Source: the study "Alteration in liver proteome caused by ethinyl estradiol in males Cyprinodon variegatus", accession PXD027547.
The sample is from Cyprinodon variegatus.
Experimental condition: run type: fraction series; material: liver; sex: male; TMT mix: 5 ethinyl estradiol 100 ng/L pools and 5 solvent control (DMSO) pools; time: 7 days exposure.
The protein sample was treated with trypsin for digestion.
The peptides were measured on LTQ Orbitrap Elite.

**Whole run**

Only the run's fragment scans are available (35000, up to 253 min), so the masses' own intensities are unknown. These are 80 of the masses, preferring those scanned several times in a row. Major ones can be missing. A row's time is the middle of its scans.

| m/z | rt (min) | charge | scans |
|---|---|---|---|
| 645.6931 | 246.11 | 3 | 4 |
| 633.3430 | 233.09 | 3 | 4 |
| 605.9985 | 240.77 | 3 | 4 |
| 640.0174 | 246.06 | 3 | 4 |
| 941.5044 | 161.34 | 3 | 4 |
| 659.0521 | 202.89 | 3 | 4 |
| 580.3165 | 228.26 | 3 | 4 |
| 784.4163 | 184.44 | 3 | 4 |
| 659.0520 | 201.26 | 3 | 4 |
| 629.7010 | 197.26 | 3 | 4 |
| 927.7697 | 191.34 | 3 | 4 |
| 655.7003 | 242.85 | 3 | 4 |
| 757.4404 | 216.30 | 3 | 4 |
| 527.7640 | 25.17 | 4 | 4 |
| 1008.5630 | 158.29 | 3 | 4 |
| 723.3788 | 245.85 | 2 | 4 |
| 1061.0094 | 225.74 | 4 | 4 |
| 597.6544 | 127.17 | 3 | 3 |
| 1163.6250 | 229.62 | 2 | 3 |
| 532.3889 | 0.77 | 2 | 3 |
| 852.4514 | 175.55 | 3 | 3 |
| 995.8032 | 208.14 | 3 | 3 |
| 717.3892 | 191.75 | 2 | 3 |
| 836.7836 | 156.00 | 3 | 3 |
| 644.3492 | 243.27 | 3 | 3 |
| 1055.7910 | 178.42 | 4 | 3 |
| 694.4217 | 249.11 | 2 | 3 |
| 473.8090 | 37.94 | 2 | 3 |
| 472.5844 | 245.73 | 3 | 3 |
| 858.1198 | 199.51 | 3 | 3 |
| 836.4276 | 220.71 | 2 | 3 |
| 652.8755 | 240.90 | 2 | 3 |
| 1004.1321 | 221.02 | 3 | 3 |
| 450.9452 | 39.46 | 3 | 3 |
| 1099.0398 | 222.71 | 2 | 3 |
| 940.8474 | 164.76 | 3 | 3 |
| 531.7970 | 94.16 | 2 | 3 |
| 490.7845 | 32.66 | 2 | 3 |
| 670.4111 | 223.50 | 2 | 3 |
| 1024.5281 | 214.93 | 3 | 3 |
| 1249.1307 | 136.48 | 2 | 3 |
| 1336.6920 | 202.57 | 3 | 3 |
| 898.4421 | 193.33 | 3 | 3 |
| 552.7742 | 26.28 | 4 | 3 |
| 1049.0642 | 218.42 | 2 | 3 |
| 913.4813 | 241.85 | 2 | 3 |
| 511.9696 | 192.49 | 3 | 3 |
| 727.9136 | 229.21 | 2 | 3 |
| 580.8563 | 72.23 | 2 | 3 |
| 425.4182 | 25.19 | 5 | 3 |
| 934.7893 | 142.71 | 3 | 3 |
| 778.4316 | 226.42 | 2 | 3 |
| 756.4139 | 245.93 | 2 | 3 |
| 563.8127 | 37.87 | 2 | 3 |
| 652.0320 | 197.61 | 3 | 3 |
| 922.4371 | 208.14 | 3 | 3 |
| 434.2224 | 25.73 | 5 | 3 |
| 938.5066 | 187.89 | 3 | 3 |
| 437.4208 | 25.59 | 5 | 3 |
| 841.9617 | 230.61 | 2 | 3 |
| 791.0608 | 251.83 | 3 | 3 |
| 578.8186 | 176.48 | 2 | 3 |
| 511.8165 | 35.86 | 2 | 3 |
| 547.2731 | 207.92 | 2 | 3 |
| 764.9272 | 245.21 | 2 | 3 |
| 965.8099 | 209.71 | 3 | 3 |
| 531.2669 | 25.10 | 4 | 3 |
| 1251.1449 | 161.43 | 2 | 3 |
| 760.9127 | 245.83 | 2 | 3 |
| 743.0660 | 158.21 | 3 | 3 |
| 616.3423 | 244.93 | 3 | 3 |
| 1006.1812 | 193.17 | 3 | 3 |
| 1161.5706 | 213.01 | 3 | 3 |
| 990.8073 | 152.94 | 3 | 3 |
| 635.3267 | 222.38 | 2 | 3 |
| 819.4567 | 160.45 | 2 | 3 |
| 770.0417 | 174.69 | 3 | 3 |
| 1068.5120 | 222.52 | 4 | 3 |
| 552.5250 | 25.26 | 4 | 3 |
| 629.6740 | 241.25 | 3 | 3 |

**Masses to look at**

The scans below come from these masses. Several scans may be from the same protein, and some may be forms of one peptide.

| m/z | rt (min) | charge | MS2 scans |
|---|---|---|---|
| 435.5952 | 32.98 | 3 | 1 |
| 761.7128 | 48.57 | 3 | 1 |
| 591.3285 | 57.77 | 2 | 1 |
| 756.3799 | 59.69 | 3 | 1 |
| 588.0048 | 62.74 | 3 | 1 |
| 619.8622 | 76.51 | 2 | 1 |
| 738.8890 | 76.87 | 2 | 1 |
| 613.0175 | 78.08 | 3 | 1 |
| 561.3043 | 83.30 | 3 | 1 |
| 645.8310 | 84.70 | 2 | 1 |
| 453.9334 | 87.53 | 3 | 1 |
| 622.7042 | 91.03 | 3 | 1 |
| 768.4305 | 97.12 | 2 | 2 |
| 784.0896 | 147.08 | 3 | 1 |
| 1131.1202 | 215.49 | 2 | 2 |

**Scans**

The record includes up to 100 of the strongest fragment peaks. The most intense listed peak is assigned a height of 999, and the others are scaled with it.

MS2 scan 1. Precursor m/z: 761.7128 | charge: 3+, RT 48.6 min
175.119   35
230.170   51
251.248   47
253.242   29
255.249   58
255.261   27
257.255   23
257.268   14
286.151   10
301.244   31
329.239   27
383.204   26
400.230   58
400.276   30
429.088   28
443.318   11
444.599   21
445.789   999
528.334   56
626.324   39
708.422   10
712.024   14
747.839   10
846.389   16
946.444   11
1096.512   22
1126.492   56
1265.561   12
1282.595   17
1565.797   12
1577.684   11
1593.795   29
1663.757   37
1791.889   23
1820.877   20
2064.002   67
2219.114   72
Match: [+229.1629]-VAQPM[+15.9949]QTRPC[+57.0215]NEPEPQR
Posterior probability: 99%
Source protein: Flavin-containing monooxygenase (A0A3Q2DRW9)
Peak labels: 175.119 y1; 230.170 whole tag; 286.151 y2-NH3; 301.244 a1; 329.239 b1; 383.204 y3-NH3; 400.230 y3; 400.276 b2; 528.334 b3; 626.324 y5; 708.422 b5-CH4SO; 747.839 y12-NH3++; 1126.492 y9; 1265.561 y10-NH3; 1282.595 y10; 1593.795 b12-CH4SO

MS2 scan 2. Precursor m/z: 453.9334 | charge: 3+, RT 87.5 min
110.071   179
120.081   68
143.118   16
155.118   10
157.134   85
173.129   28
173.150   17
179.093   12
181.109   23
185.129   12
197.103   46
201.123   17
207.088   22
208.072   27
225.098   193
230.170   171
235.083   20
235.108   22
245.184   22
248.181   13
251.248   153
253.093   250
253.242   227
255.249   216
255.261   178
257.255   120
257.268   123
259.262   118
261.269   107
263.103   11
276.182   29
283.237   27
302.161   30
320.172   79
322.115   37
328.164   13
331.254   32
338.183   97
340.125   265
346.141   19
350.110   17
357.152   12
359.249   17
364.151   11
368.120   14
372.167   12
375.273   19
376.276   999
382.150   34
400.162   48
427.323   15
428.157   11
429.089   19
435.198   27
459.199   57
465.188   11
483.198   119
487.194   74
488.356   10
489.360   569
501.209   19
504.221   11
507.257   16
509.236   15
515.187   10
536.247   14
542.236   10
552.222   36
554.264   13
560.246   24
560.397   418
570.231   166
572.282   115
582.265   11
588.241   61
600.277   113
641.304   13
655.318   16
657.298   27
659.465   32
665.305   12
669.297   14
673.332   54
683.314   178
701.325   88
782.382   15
Match: ISHDFTVALK[+229.1629]
Posterior probability: 99%
Source protein: Trans-1,2-dihydrobenzene-1,2-diol dehydrogenase (A0A3Q2DB55)
Peak labels: 110.071 immonium H; 120.081 immonium F; 157.134 int. AL-CO; 173.129 a2; 185.129 int. AL; 197.103 int. SH-CO; 201.123 b2; 207.088 int. SH-H2O; 225.098 int. SH; 230.170 whole tag; 235.108 int. DF-CO; 245.184 y2++; 253.093 int. HD; 263.103 int. DF; 320.172 b3-H2O; 322.115 int. SHD-H2O; 338.183 b3; 340.125 int. SHD; 346.141 int. DFT-H2O; 359.249 y1-NH3; 364.151 int. DFT; 376.276 y1; 400.162 int. HDF; 435.198 b4-H2O; 487.194 int. SHDF; 489.360 y2; 501.209 int. HDFT; 560.397 y3; 572.282 a5; 582.265 b5-H2O; 600.277 b5; 659.465 y4; 673.332 a6; 683.314 b6-H2O; 701.325 b6; 782.382 b7-H2O

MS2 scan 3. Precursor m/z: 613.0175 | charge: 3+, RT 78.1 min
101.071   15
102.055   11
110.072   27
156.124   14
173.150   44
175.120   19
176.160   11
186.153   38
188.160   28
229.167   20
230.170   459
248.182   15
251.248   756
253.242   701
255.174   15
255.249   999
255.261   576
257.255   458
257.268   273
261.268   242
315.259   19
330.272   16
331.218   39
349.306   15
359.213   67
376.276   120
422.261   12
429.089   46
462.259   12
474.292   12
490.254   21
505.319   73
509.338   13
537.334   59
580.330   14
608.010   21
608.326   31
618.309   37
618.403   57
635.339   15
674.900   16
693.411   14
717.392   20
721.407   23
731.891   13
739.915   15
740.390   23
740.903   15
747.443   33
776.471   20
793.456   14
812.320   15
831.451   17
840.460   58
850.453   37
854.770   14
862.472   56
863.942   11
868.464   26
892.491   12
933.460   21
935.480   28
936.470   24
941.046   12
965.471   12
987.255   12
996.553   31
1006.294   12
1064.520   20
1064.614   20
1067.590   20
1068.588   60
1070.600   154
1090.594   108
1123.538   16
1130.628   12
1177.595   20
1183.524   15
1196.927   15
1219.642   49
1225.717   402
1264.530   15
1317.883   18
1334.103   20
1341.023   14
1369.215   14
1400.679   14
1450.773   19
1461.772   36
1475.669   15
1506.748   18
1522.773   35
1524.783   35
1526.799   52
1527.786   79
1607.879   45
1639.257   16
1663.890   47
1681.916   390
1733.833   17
Match: [+229.1629]-EMQK[+229.1629]DELEK[+229.1629]
Posterior probability: 90%
Source protein: Kynurenine formamidase (AFMID, A0A3Q2DD51)
Peak labels: 101.071 immonium Q; 102.055 immonium E; 230.170 whole tag; 331.218 a1; 359.213 b1; 376.276 y1; 462.259 a2; 490.254 b2; 505.319 y2; 618.309 b3; 618.403 y3; 739.915 y8++; 747.443 y4; 862.472 y5; 1090.594 b5; 1219.642 b6; 1461.772 b8

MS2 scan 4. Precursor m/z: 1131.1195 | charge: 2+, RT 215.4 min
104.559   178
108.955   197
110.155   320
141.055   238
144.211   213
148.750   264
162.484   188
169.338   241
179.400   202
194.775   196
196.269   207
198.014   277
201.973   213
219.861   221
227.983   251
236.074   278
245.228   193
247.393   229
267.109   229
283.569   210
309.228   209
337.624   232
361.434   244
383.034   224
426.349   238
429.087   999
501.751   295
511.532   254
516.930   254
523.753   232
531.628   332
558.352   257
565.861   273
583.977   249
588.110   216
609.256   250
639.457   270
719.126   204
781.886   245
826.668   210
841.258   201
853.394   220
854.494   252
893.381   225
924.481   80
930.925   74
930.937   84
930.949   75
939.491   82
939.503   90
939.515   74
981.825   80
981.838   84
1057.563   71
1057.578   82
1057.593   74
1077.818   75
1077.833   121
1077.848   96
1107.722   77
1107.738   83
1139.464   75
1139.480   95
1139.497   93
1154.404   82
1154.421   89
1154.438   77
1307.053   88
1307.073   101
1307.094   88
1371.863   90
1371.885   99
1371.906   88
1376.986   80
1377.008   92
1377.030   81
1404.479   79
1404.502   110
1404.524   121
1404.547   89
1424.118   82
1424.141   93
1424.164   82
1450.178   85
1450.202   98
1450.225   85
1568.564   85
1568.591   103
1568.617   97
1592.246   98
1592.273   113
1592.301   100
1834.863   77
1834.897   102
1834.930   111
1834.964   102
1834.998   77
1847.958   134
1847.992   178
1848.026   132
Match: no reliable match

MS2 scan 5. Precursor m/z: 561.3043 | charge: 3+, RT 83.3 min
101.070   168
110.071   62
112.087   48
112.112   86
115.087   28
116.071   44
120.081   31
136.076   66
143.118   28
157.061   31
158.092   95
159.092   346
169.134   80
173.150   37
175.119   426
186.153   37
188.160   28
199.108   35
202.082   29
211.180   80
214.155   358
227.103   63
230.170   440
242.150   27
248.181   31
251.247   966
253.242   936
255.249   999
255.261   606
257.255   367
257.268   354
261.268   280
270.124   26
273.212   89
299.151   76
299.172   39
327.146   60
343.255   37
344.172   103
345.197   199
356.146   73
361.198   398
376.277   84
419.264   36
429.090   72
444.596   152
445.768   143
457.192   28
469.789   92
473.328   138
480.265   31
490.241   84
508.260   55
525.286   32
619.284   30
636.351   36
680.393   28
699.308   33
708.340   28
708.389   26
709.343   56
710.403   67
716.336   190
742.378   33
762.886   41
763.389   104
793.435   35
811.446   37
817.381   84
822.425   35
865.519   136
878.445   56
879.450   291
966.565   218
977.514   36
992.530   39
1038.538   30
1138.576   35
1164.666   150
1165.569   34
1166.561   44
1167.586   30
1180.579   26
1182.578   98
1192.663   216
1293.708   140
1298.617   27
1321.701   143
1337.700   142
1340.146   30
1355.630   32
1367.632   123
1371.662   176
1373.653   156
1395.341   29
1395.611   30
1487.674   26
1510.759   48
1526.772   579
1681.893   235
Match: [+229.1629]-DYK[+229.1629]TPEEWR
Posterior probability: 99%
Source protein: Flavin-containing monooxygenase (A0A3Q2DRW9)
Peak labels: 112.087 immonium R-NH3; 136.076 immonium Y; 158.092 y1-NH3; 159.092 immonium W; 175.119 y1; 230.170 whole tag; 344.172 y2-NH3; 345.197 b1; 356.146 int. PEE; 361.198 y2; 457.192 int. TPEE; 480.265 a2; 490.241 y3; 508.260 b2; 619.284 y4; 699.308 y5-NH3; 716.336 y5; 817.381 y6; 865.519 b3; 966.565 b4; 1164.666 a6; 1192.663 b6; 1293.708 a7; 1321.701 b7; 1337.700 y8; 1681.893 p

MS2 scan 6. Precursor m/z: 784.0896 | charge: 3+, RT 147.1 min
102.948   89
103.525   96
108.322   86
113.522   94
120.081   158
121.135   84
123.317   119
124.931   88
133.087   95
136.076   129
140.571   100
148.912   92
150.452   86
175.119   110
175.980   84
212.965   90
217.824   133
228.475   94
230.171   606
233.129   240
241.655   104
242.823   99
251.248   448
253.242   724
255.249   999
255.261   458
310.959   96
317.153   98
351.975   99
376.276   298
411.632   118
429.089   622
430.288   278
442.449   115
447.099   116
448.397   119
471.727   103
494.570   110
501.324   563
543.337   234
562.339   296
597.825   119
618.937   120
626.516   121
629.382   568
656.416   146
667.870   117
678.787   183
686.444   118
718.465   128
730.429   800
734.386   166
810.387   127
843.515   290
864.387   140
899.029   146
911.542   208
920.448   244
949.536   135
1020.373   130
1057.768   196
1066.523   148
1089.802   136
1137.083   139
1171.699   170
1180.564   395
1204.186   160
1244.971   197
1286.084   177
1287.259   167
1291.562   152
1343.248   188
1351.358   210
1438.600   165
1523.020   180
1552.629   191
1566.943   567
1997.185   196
Match: [+229.1629]-SLAQTLIDVPYGEGDGEK[+229.1629]
Posterior probability: 99%
Source protein: Kynurenine formamidase (AFMID, A0A3Q2DD51)
Peak labels: 136.076 immonium Y; 230.171 whole tag; 376.276 y1; 430.288 b2; 501.324 b3; 562.339 y3; 629.382 b4; 730.429 b5; 734.386 y5; 843.515 b6; 920.448 y7; 1180.564 y9

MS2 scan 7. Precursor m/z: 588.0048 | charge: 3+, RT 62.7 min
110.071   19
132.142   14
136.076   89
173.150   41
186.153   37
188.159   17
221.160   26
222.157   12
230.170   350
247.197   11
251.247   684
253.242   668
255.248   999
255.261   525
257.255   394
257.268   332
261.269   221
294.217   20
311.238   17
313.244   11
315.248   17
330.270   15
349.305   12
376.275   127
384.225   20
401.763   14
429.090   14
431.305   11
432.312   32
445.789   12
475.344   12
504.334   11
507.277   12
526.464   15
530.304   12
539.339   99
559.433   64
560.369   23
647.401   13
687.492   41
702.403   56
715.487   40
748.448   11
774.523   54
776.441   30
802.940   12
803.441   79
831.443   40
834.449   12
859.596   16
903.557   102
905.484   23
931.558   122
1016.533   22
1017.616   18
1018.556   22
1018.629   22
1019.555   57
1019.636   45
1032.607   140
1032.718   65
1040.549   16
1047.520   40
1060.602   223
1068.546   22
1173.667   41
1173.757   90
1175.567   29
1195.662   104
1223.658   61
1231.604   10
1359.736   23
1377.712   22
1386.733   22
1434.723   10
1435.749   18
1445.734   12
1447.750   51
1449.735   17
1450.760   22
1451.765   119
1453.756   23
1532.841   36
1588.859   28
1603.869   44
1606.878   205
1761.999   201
Match: [+229.1629]-K[+229.1629]QSEEYYK[+229.1629]
Posterior probability: 99%
Source protein: Kynurenine formamidase (AFMID, A0A3Q2DD51)
Peak labels: 136.076 immonium Y; 230.170 whole tag; 294.217 b1++; 376.275 y1; 401.763 b3++; 539.339 y2; 559.433 a1; 687.492 a2; 702.403 y3; 715.487 b2; 774.523 a3; 831.443 y4; 931.558 b4; 1032.607 a5; 1047.520 y6; 1060.602 b5; 1175.567 y7; 1223.658 b6; 1386.733 b7; 1761.999 p

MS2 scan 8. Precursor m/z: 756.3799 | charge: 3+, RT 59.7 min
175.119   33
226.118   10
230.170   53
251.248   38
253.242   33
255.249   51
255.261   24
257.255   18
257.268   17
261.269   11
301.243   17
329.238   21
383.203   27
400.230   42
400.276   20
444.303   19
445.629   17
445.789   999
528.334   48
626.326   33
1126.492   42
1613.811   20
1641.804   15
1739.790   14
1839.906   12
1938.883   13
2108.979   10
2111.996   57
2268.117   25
Relative to scan 1, this peptide measures about 16.00 Da lighter. Shared peaks include that scan's b1, b2, b3, y1, y3, y5 and y9.
Match: [+229.1629]-VAQPMQTRPC[+57.0215]NEPEPQR
Posterior probability: 90%
Source protein: Flavin-containing monooxygenase (A0A3Q2DRW9)
Peak labels: 175.119 y1; 230.170 whole tag; 301.243 a1; 329.238 b1; 383.203 y3-NH3; 400.230 y3; 400.276 b2; 528.334 b3; 626.326 y5; 1126.492 y9; 1613.811 a12; 1641.804 b12; 1739.790 y14; 1938.883 y16

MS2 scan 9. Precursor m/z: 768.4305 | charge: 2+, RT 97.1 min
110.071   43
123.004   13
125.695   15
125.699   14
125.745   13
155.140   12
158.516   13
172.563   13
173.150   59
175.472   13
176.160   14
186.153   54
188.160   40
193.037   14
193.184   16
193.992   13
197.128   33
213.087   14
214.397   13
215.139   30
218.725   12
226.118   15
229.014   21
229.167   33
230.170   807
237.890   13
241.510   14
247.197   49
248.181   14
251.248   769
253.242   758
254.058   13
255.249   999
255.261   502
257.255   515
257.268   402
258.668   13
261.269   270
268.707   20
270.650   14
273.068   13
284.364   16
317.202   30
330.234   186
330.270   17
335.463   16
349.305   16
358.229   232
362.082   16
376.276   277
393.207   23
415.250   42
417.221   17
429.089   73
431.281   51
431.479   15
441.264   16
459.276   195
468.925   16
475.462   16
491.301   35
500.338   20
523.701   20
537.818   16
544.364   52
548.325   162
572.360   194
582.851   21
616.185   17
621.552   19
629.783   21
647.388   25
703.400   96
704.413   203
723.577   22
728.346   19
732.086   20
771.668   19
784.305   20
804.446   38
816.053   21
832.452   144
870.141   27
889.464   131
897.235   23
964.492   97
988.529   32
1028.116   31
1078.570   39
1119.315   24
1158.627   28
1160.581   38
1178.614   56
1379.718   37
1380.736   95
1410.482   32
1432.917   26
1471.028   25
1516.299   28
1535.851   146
Match: [+229.1629]-QTLMEGVGDK[+229.1629]
Posterior probability: 99%
Source protein: Endoplasmic reticulum transmembrane protein (A0A3Q2CSF8)
Peak labels: 230.170 whole tag; 330.234 a1; 358.229 b1; 376.276 y1; 431.281 a2; 441.264 b2-H2O; 459.276 b2; 491.301 y2; 544.364 a3; 548.325 y3; 572.360 b3; 647.388 y4; 703.400 b4; 704.413 y5; 804.446 a5; 832.452 b5; 889.464 b6; 964.492 y7; 988.529 b7; 1160.581 b9; 1178.614 y9; 1535.851 p

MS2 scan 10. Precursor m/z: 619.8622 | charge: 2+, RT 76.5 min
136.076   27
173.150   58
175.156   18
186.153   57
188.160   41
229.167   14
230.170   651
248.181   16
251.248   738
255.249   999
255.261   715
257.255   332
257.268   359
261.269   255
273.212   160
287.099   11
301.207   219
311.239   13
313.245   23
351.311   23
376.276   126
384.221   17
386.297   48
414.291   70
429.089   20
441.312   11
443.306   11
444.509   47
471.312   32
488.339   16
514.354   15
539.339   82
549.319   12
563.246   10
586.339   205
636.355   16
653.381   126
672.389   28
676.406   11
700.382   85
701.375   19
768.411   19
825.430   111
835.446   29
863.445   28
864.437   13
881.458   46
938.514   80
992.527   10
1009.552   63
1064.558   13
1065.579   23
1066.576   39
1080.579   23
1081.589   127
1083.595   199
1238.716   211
Match: [+229.1629]-ALGDNYK[+229.1629]
Posterior probability: 99%
Source protein: Regulator of microtubule dynamics protein 2 (A0A3Q2CHB8)
Peak labels: 136.076 immonium Y; 230.170 whole tag; 273.212 a1; 287.099 int. GDN; 301.207 b1; 376.276 y1; 386.297 a2; 414.291 b2; 471.312 b3; 539.339 y2; 586.339 b4; 636.355 y3-NH3; 653.381 y3; 672.389 a5; 700.382 b5; 768.411 y4; 825.430 y5; 835.446 a6; 863.445 b6; 938.514 y6; 1238.716 p

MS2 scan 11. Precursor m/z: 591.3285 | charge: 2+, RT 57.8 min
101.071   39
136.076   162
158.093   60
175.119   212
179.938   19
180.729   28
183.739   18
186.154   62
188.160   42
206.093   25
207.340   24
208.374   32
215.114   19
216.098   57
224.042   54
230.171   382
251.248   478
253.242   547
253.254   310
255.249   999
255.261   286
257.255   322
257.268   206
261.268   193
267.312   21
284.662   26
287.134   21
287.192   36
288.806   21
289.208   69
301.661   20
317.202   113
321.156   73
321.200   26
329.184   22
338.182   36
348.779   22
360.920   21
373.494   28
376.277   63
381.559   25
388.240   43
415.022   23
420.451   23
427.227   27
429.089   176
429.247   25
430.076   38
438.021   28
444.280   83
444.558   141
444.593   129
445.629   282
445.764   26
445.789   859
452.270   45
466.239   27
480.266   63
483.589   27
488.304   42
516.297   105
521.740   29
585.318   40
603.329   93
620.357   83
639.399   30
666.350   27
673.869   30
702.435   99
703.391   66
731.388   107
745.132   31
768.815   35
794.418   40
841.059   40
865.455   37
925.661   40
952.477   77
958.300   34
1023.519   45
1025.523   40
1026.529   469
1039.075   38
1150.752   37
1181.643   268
Match: [+229.1629]-SAGASQLYR
Posterior probability: 85%
Could also be: anything else 15%
Source protein: Mitochondrial pyruvate carrier (A0A3Q2E8Q8)
Peak labels: 101.071 immonium Q; 136.076 immonium Y; 158.093 y1-NH3; 175.119 y1; 230.171 whole tag; 289.208 a1; 317.202 b1; 321.156 y2-NH3; 338.182 y2; 388.240 b2; 488.304 a4; 516.297 b4; 585.318 b5-H2O; 603.329 b5; 666.350 y5; 703.391 a6; 731.388 b6; 794.418 y7; 865.455 y8; 1181.643 p

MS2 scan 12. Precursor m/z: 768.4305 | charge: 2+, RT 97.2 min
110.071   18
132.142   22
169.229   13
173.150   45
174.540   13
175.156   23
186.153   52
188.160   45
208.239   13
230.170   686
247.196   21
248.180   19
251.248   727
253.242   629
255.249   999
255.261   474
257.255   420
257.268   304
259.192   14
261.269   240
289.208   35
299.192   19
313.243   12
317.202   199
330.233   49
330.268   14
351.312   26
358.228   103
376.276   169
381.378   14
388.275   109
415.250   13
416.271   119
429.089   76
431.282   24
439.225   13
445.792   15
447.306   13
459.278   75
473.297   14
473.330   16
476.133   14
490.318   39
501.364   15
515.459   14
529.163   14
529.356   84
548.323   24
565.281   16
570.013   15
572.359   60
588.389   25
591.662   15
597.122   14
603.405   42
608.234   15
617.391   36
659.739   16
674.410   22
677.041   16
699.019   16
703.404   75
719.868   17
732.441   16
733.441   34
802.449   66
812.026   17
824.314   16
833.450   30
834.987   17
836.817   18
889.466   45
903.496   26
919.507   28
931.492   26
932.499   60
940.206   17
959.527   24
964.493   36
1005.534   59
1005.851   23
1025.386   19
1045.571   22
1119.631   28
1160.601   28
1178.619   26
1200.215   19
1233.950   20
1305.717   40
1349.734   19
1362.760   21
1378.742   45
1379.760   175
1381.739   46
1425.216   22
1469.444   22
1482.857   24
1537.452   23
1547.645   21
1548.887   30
Same precursor as scan 9 and at about the same time. The peaks in common include scan 9's b3, b4, b6, b9, y1, y3, y7 and y9.
Match: [+229.1629]-QTLMEGVGDK[+229.1629]
Posterior probability: 90%
Source protein: Endoplasmic reticulum transmembrane protein (A0A3Q2CSF8)
Peak labels: 230.170 whole tag; 330.233 a1; 358.228 b1; 376.276 y1; 431.282 a2; 459.278 b2; 473.297 y2-H2O; 548.323 y3; 572.359 b3; 703.404 b4; 833.450 y6; 889.466 b6; 964.493 y7; 1045.571 b8; 1160.601 b9; 1178.619 y9

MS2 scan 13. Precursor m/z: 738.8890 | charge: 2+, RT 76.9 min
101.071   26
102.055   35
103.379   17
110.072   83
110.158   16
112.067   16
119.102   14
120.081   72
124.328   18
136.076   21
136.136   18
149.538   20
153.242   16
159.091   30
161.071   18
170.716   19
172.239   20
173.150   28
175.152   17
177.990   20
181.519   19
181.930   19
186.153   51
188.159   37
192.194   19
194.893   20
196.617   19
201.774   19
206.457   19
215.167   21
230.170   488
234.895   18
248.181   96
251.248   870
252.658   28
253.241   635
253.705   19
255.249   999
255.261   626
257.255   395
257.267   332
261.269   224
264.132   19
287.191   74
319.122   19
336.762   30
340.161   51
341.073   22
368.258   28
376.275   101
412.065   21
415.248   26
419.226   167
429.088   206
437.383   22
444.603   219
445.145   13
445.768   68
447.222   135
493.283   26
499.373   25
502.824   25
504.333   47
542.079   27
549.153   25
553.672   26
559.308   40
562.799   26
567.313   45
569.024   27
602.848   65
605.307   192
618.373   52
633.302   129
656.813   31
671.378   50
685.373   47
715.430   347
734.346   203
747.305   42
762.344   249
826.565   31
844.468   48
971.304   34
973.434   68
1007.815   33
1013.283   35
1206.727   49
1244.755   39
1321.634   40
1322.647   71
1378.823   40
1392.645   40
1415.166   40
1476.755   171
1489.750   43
Match: [+229.1629]-GC[+57.0215]WEPNQK[+229.1629]
Posterior probability: 99%
Source protein: Adipocyte plasma membrane-associated protein (A0A3Q2DY95)
Peak labels: 101.071 immonium Q; 102.055 immonium E; 159.091 immonium W; 230.170 whole tag; 287.191 b1; 376.275 y1; 419.226 a2; 447.222 b2; 504.333 y2; 605.307 a3; 618.373 y3; 633.302 b3; 715.430 y4; 734.346 a4; 762.344 b4; 844.468 y5; 973.434 b6; 1476.755 p

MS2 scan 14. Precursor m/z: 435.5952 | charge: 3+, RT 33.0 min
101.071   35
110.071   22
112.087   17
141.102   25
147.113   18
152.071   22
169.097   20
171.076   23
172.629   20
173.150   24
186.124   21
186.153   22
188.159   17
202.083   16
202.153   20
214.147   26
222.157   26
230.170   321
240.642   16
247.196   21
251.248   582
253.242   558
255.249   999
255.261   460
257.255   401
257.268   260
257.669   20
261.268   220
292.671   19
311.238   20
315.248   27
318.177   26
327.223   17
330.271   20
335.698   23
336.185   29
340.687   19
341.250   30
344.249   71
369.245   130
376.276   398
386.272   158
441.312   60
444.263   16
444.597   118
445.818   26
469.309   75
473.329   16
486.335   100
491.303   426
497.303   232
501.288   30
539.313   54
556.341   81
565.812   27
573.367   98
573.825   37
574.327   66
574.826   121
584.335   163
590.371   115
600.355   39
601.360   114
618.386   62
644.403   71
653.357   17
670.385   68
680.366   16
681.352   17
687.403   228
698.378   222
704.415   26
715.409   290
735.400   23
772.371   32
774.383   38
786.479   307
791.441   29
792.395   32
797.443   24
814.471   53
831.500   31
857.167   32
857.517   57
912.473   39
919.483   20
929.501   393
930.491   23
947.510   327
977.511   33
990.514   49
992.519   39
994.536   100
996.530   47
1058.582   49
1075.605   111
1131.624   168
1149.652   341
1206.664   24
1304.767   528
Match: [+229.1629]-RQSNVDK[+229.1629]
Posterior probability: 95%
Source protein: Dehydrogenase/reductase (SDR family) member 4 (A0A3Q2DZ99)
Peak labels: 101.071 immonium Q; 112.087 immonium R-NH3; 230.170 whole tag; 257.669 b2++; 292.671 b3-NH3++; 376.276 y1; 386.272 b1; 486.335 a2; 491.303 y2; 497.303 b2-NH3; 573.367 a3; 584.335 b3-NH3; 590.371 y3; 601.360 b3; 698.378 b4-NH3; 704.415 y4; 715.409 b4; 786.479 a5; 791.441 y5; 797.443 b5-NH3; 814.471 b5; 912.473 b6-NH3; 929.501 b6; 1304.767 p

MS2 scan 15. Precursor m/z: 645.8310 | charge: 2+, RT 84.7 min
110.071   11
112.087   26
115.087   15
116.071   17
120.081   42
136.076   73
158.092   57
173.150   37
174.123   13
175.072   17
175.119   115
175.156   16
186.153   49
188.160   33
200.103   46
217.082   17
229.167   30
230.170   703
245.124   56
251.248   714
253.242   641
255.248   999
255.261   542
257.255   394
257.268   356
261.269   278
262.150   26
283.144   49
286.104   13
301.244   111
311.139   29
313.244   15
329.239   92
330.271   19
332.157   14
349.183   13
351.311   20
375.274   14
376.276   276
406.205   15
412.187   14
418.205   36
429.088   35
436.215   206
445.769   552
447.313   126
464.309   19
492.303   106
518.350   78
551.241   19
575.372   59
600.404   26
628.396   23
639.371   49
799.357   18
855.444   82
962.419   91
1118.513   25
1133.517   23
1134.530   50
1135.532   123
Match: [+229.1629]-VYFTDSSSR
Posterior probability: 99%
Source protein: Adipocyte plasma membrane-associated protein (A0A3Q2DY95)
Peak labels: 112.087 immonium R-NH3; 120.081 immonium F; 136.076 immonium Y; 158.092 y1-NH3; 175.119 y1; 230.170 whole tag; 245.124 y2-NH3; 262.150 y2; 301.244 a1; 329.239 b1; 332.157 y3-NH3; 349.183 y3; 418.205 y4-H2O; 436.215 y4; 464.309 a2; 492.303 b2; 551.241 y5; 639.371 b3; 799.357 y7; 855.444 b5; 962.419 y8

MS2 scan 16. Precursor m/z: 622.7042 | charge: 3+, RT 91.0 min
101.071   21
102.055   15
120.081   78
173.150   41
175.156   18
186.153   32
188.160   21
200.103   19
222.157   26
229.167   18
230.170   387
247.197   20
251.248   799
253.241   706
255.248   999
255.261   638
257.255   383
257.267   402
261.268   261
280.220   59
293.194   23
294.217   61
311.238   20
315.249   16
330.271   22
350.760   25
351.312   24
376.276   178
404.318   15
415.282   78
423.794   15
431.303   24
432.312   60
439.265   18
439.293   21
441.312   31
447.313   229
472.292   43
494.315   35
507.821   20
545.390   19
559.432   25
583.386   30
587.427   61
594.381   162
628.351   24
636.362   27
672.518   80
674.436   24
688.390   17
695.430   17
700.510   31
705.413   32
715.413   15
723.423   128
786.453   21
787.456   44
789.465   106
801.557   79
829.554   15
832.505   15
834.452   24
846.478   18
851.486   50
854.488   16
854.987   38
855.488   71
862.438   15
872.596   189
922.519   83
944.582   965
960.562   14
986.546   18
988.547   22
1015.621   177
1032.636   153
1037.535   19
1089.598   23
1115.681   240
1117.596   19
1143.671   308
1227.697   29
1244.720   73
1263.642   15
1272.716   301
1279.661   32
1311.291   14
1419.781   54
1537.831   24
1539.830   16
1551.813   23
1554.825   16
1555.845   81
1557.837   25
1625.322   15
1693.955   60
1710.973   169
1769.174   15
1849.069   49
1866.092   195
Match: [+229.1629]-K[+229.1629]LEDAQEFAK[+229.1629]
Posterior probability: 99%
Source protein: Trans-1,2-dihydrobenzene-1,2-diol dehydrogenase (A0A3Q2DB55)
Peak labels: 101.071 immonium Q; 102.055 immonium E; 120.081 immonium F; 230.170 whole tag; 294.217 b1++; 350.760 b2++; 376.276 y1; 415.282 b3++; 447.313 y2; 559.432 a1; 587.427 b1; 594.381 y3; 628.351 b7-NH3++; 672.518 a2; 700.510 b2; 705.413 y4-H2O; 723.423 y4; 801.557 a3; 829.554 b3; 834.452 y5-NH3; 851.486 y5; 922.519 y6; 944.582 b4; 1015.621 b5; 1115.681 a6; 1143.671 b6; 1244.720 a7; 1272.716 b7; 1279.661 y9; 1419.781 b8; 1866.092 p

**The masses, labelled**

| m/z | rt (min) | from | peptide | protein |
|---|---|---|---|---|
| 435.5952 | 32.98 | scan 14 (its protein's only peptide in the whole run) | [+229.1629]-RQSNVDK[+229.1629] | Dehydrogenase/reductase (SDR family) member 4 (A0A3Q2DZ99) (rests on one peptide) |
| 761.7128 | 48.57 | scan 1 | [+229.1629]-VAQPM[+15.9949]QTRPC[+57.0215]NEPEPQR | Flavin-containing monooxygenase (A0A3Q2DRW9) |
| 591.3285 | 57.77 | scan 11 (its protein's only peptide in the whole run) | [+229.1629]-SAGASQLYR | Mitochondrial pyruvate carrier (A0A3Q2E8Q8) (rests on one peptide) |
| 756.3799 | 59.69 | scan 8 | [+229.1629]-VAQPMQTRPC[+57.0215]NEPEPQR | Flavin-containing monooxygenase (A0A3Q2DRW9) |
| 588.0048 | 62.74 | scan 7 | [+229.1629]-K[+229.1629]QSEEYYK[+229.1629] | AFMID |
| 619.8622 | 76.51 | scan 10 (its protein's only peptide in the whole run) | [+229.1629]-ALGDNYK[+229.1629] | Regulator of microtubule dynamics protein 2 (A0A3Q2CHB8) (rests on one peptide) |
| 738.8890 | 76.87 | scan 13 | [+229.1629]-GC[+57.0215]WEPNQK[+229.1629] | Adipocyte plasma membrane-associated protein (A0A3Q2DY95) |
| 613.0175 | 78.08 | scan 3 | [+229.1629]-EMQK[+229.1629]DELEK[+229.1629] | AFMID |
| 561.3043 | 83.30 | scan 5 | [+229.1629]-DYK[+229.1629]TPEEWR | Flavin-containing monooxygenase (A0A3Q2DRW9) |
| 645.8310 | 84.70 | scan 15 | [+229.1629]-VYFTDSSSR | Adipocyte plasma membrane-associated protein (A0A3Q2DY95) |
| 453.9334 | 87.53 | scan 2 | ISHDFTVALK[+229.1629] | Trans-1,2-dihydrobenzene-1,2-diol dehydrogenase (A0A3Q2DB55) |
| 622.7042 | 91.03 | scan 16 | [+229.1629]-K[+229.1629]LEDAQEFAK[+229.1629] | Trans-1,2-dihydrobenzene-1,2-diol dehydrogenase (A0A3Q2DB55) |
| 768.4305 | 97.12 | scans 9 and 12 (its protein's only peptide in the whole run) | [+229.1629]-QTLMEGVGDK[+229.1629] | Endoplasmic reticulum transmembrane protein (A0A3Q2CSF8) (rests on one peptide) |
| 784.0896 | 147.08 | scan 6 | [+229.1629]-SLAQTLIDVPYGEGDGEK[+229.1629] | AFMID |
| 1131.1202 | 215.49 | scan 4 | unassigned | - |

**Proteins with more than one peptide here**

- Scans 1, 5 and 8: 2 peptides of Flavin-containing monooxygenase (A0A3Q2DRW9). These scans cover residues 43-51 and 254-270 of its 315 residues.
- Scans 2 and 16: 2 peptides of Trans-1,2-dihydrobenzene-1,2-diol dehydrogenase (A0A3Q2DB55). These scans cover residues 13-22 and 38-47 of its 333 residues.
- Scans 3, 6 and 7: 3 peptides of Kynurenine formamidase (AFMID, A0A3Q2DD51). These scans cover residues 6-14, 47-64 and 242-249 of its 293 residues.
- Scans 13 and 15: 2 peptides of Adipocyte plasma membrane-associated protein (A0A3Q2DY95). These scans cover residues 66-73 and 198-206 of its 358 residues.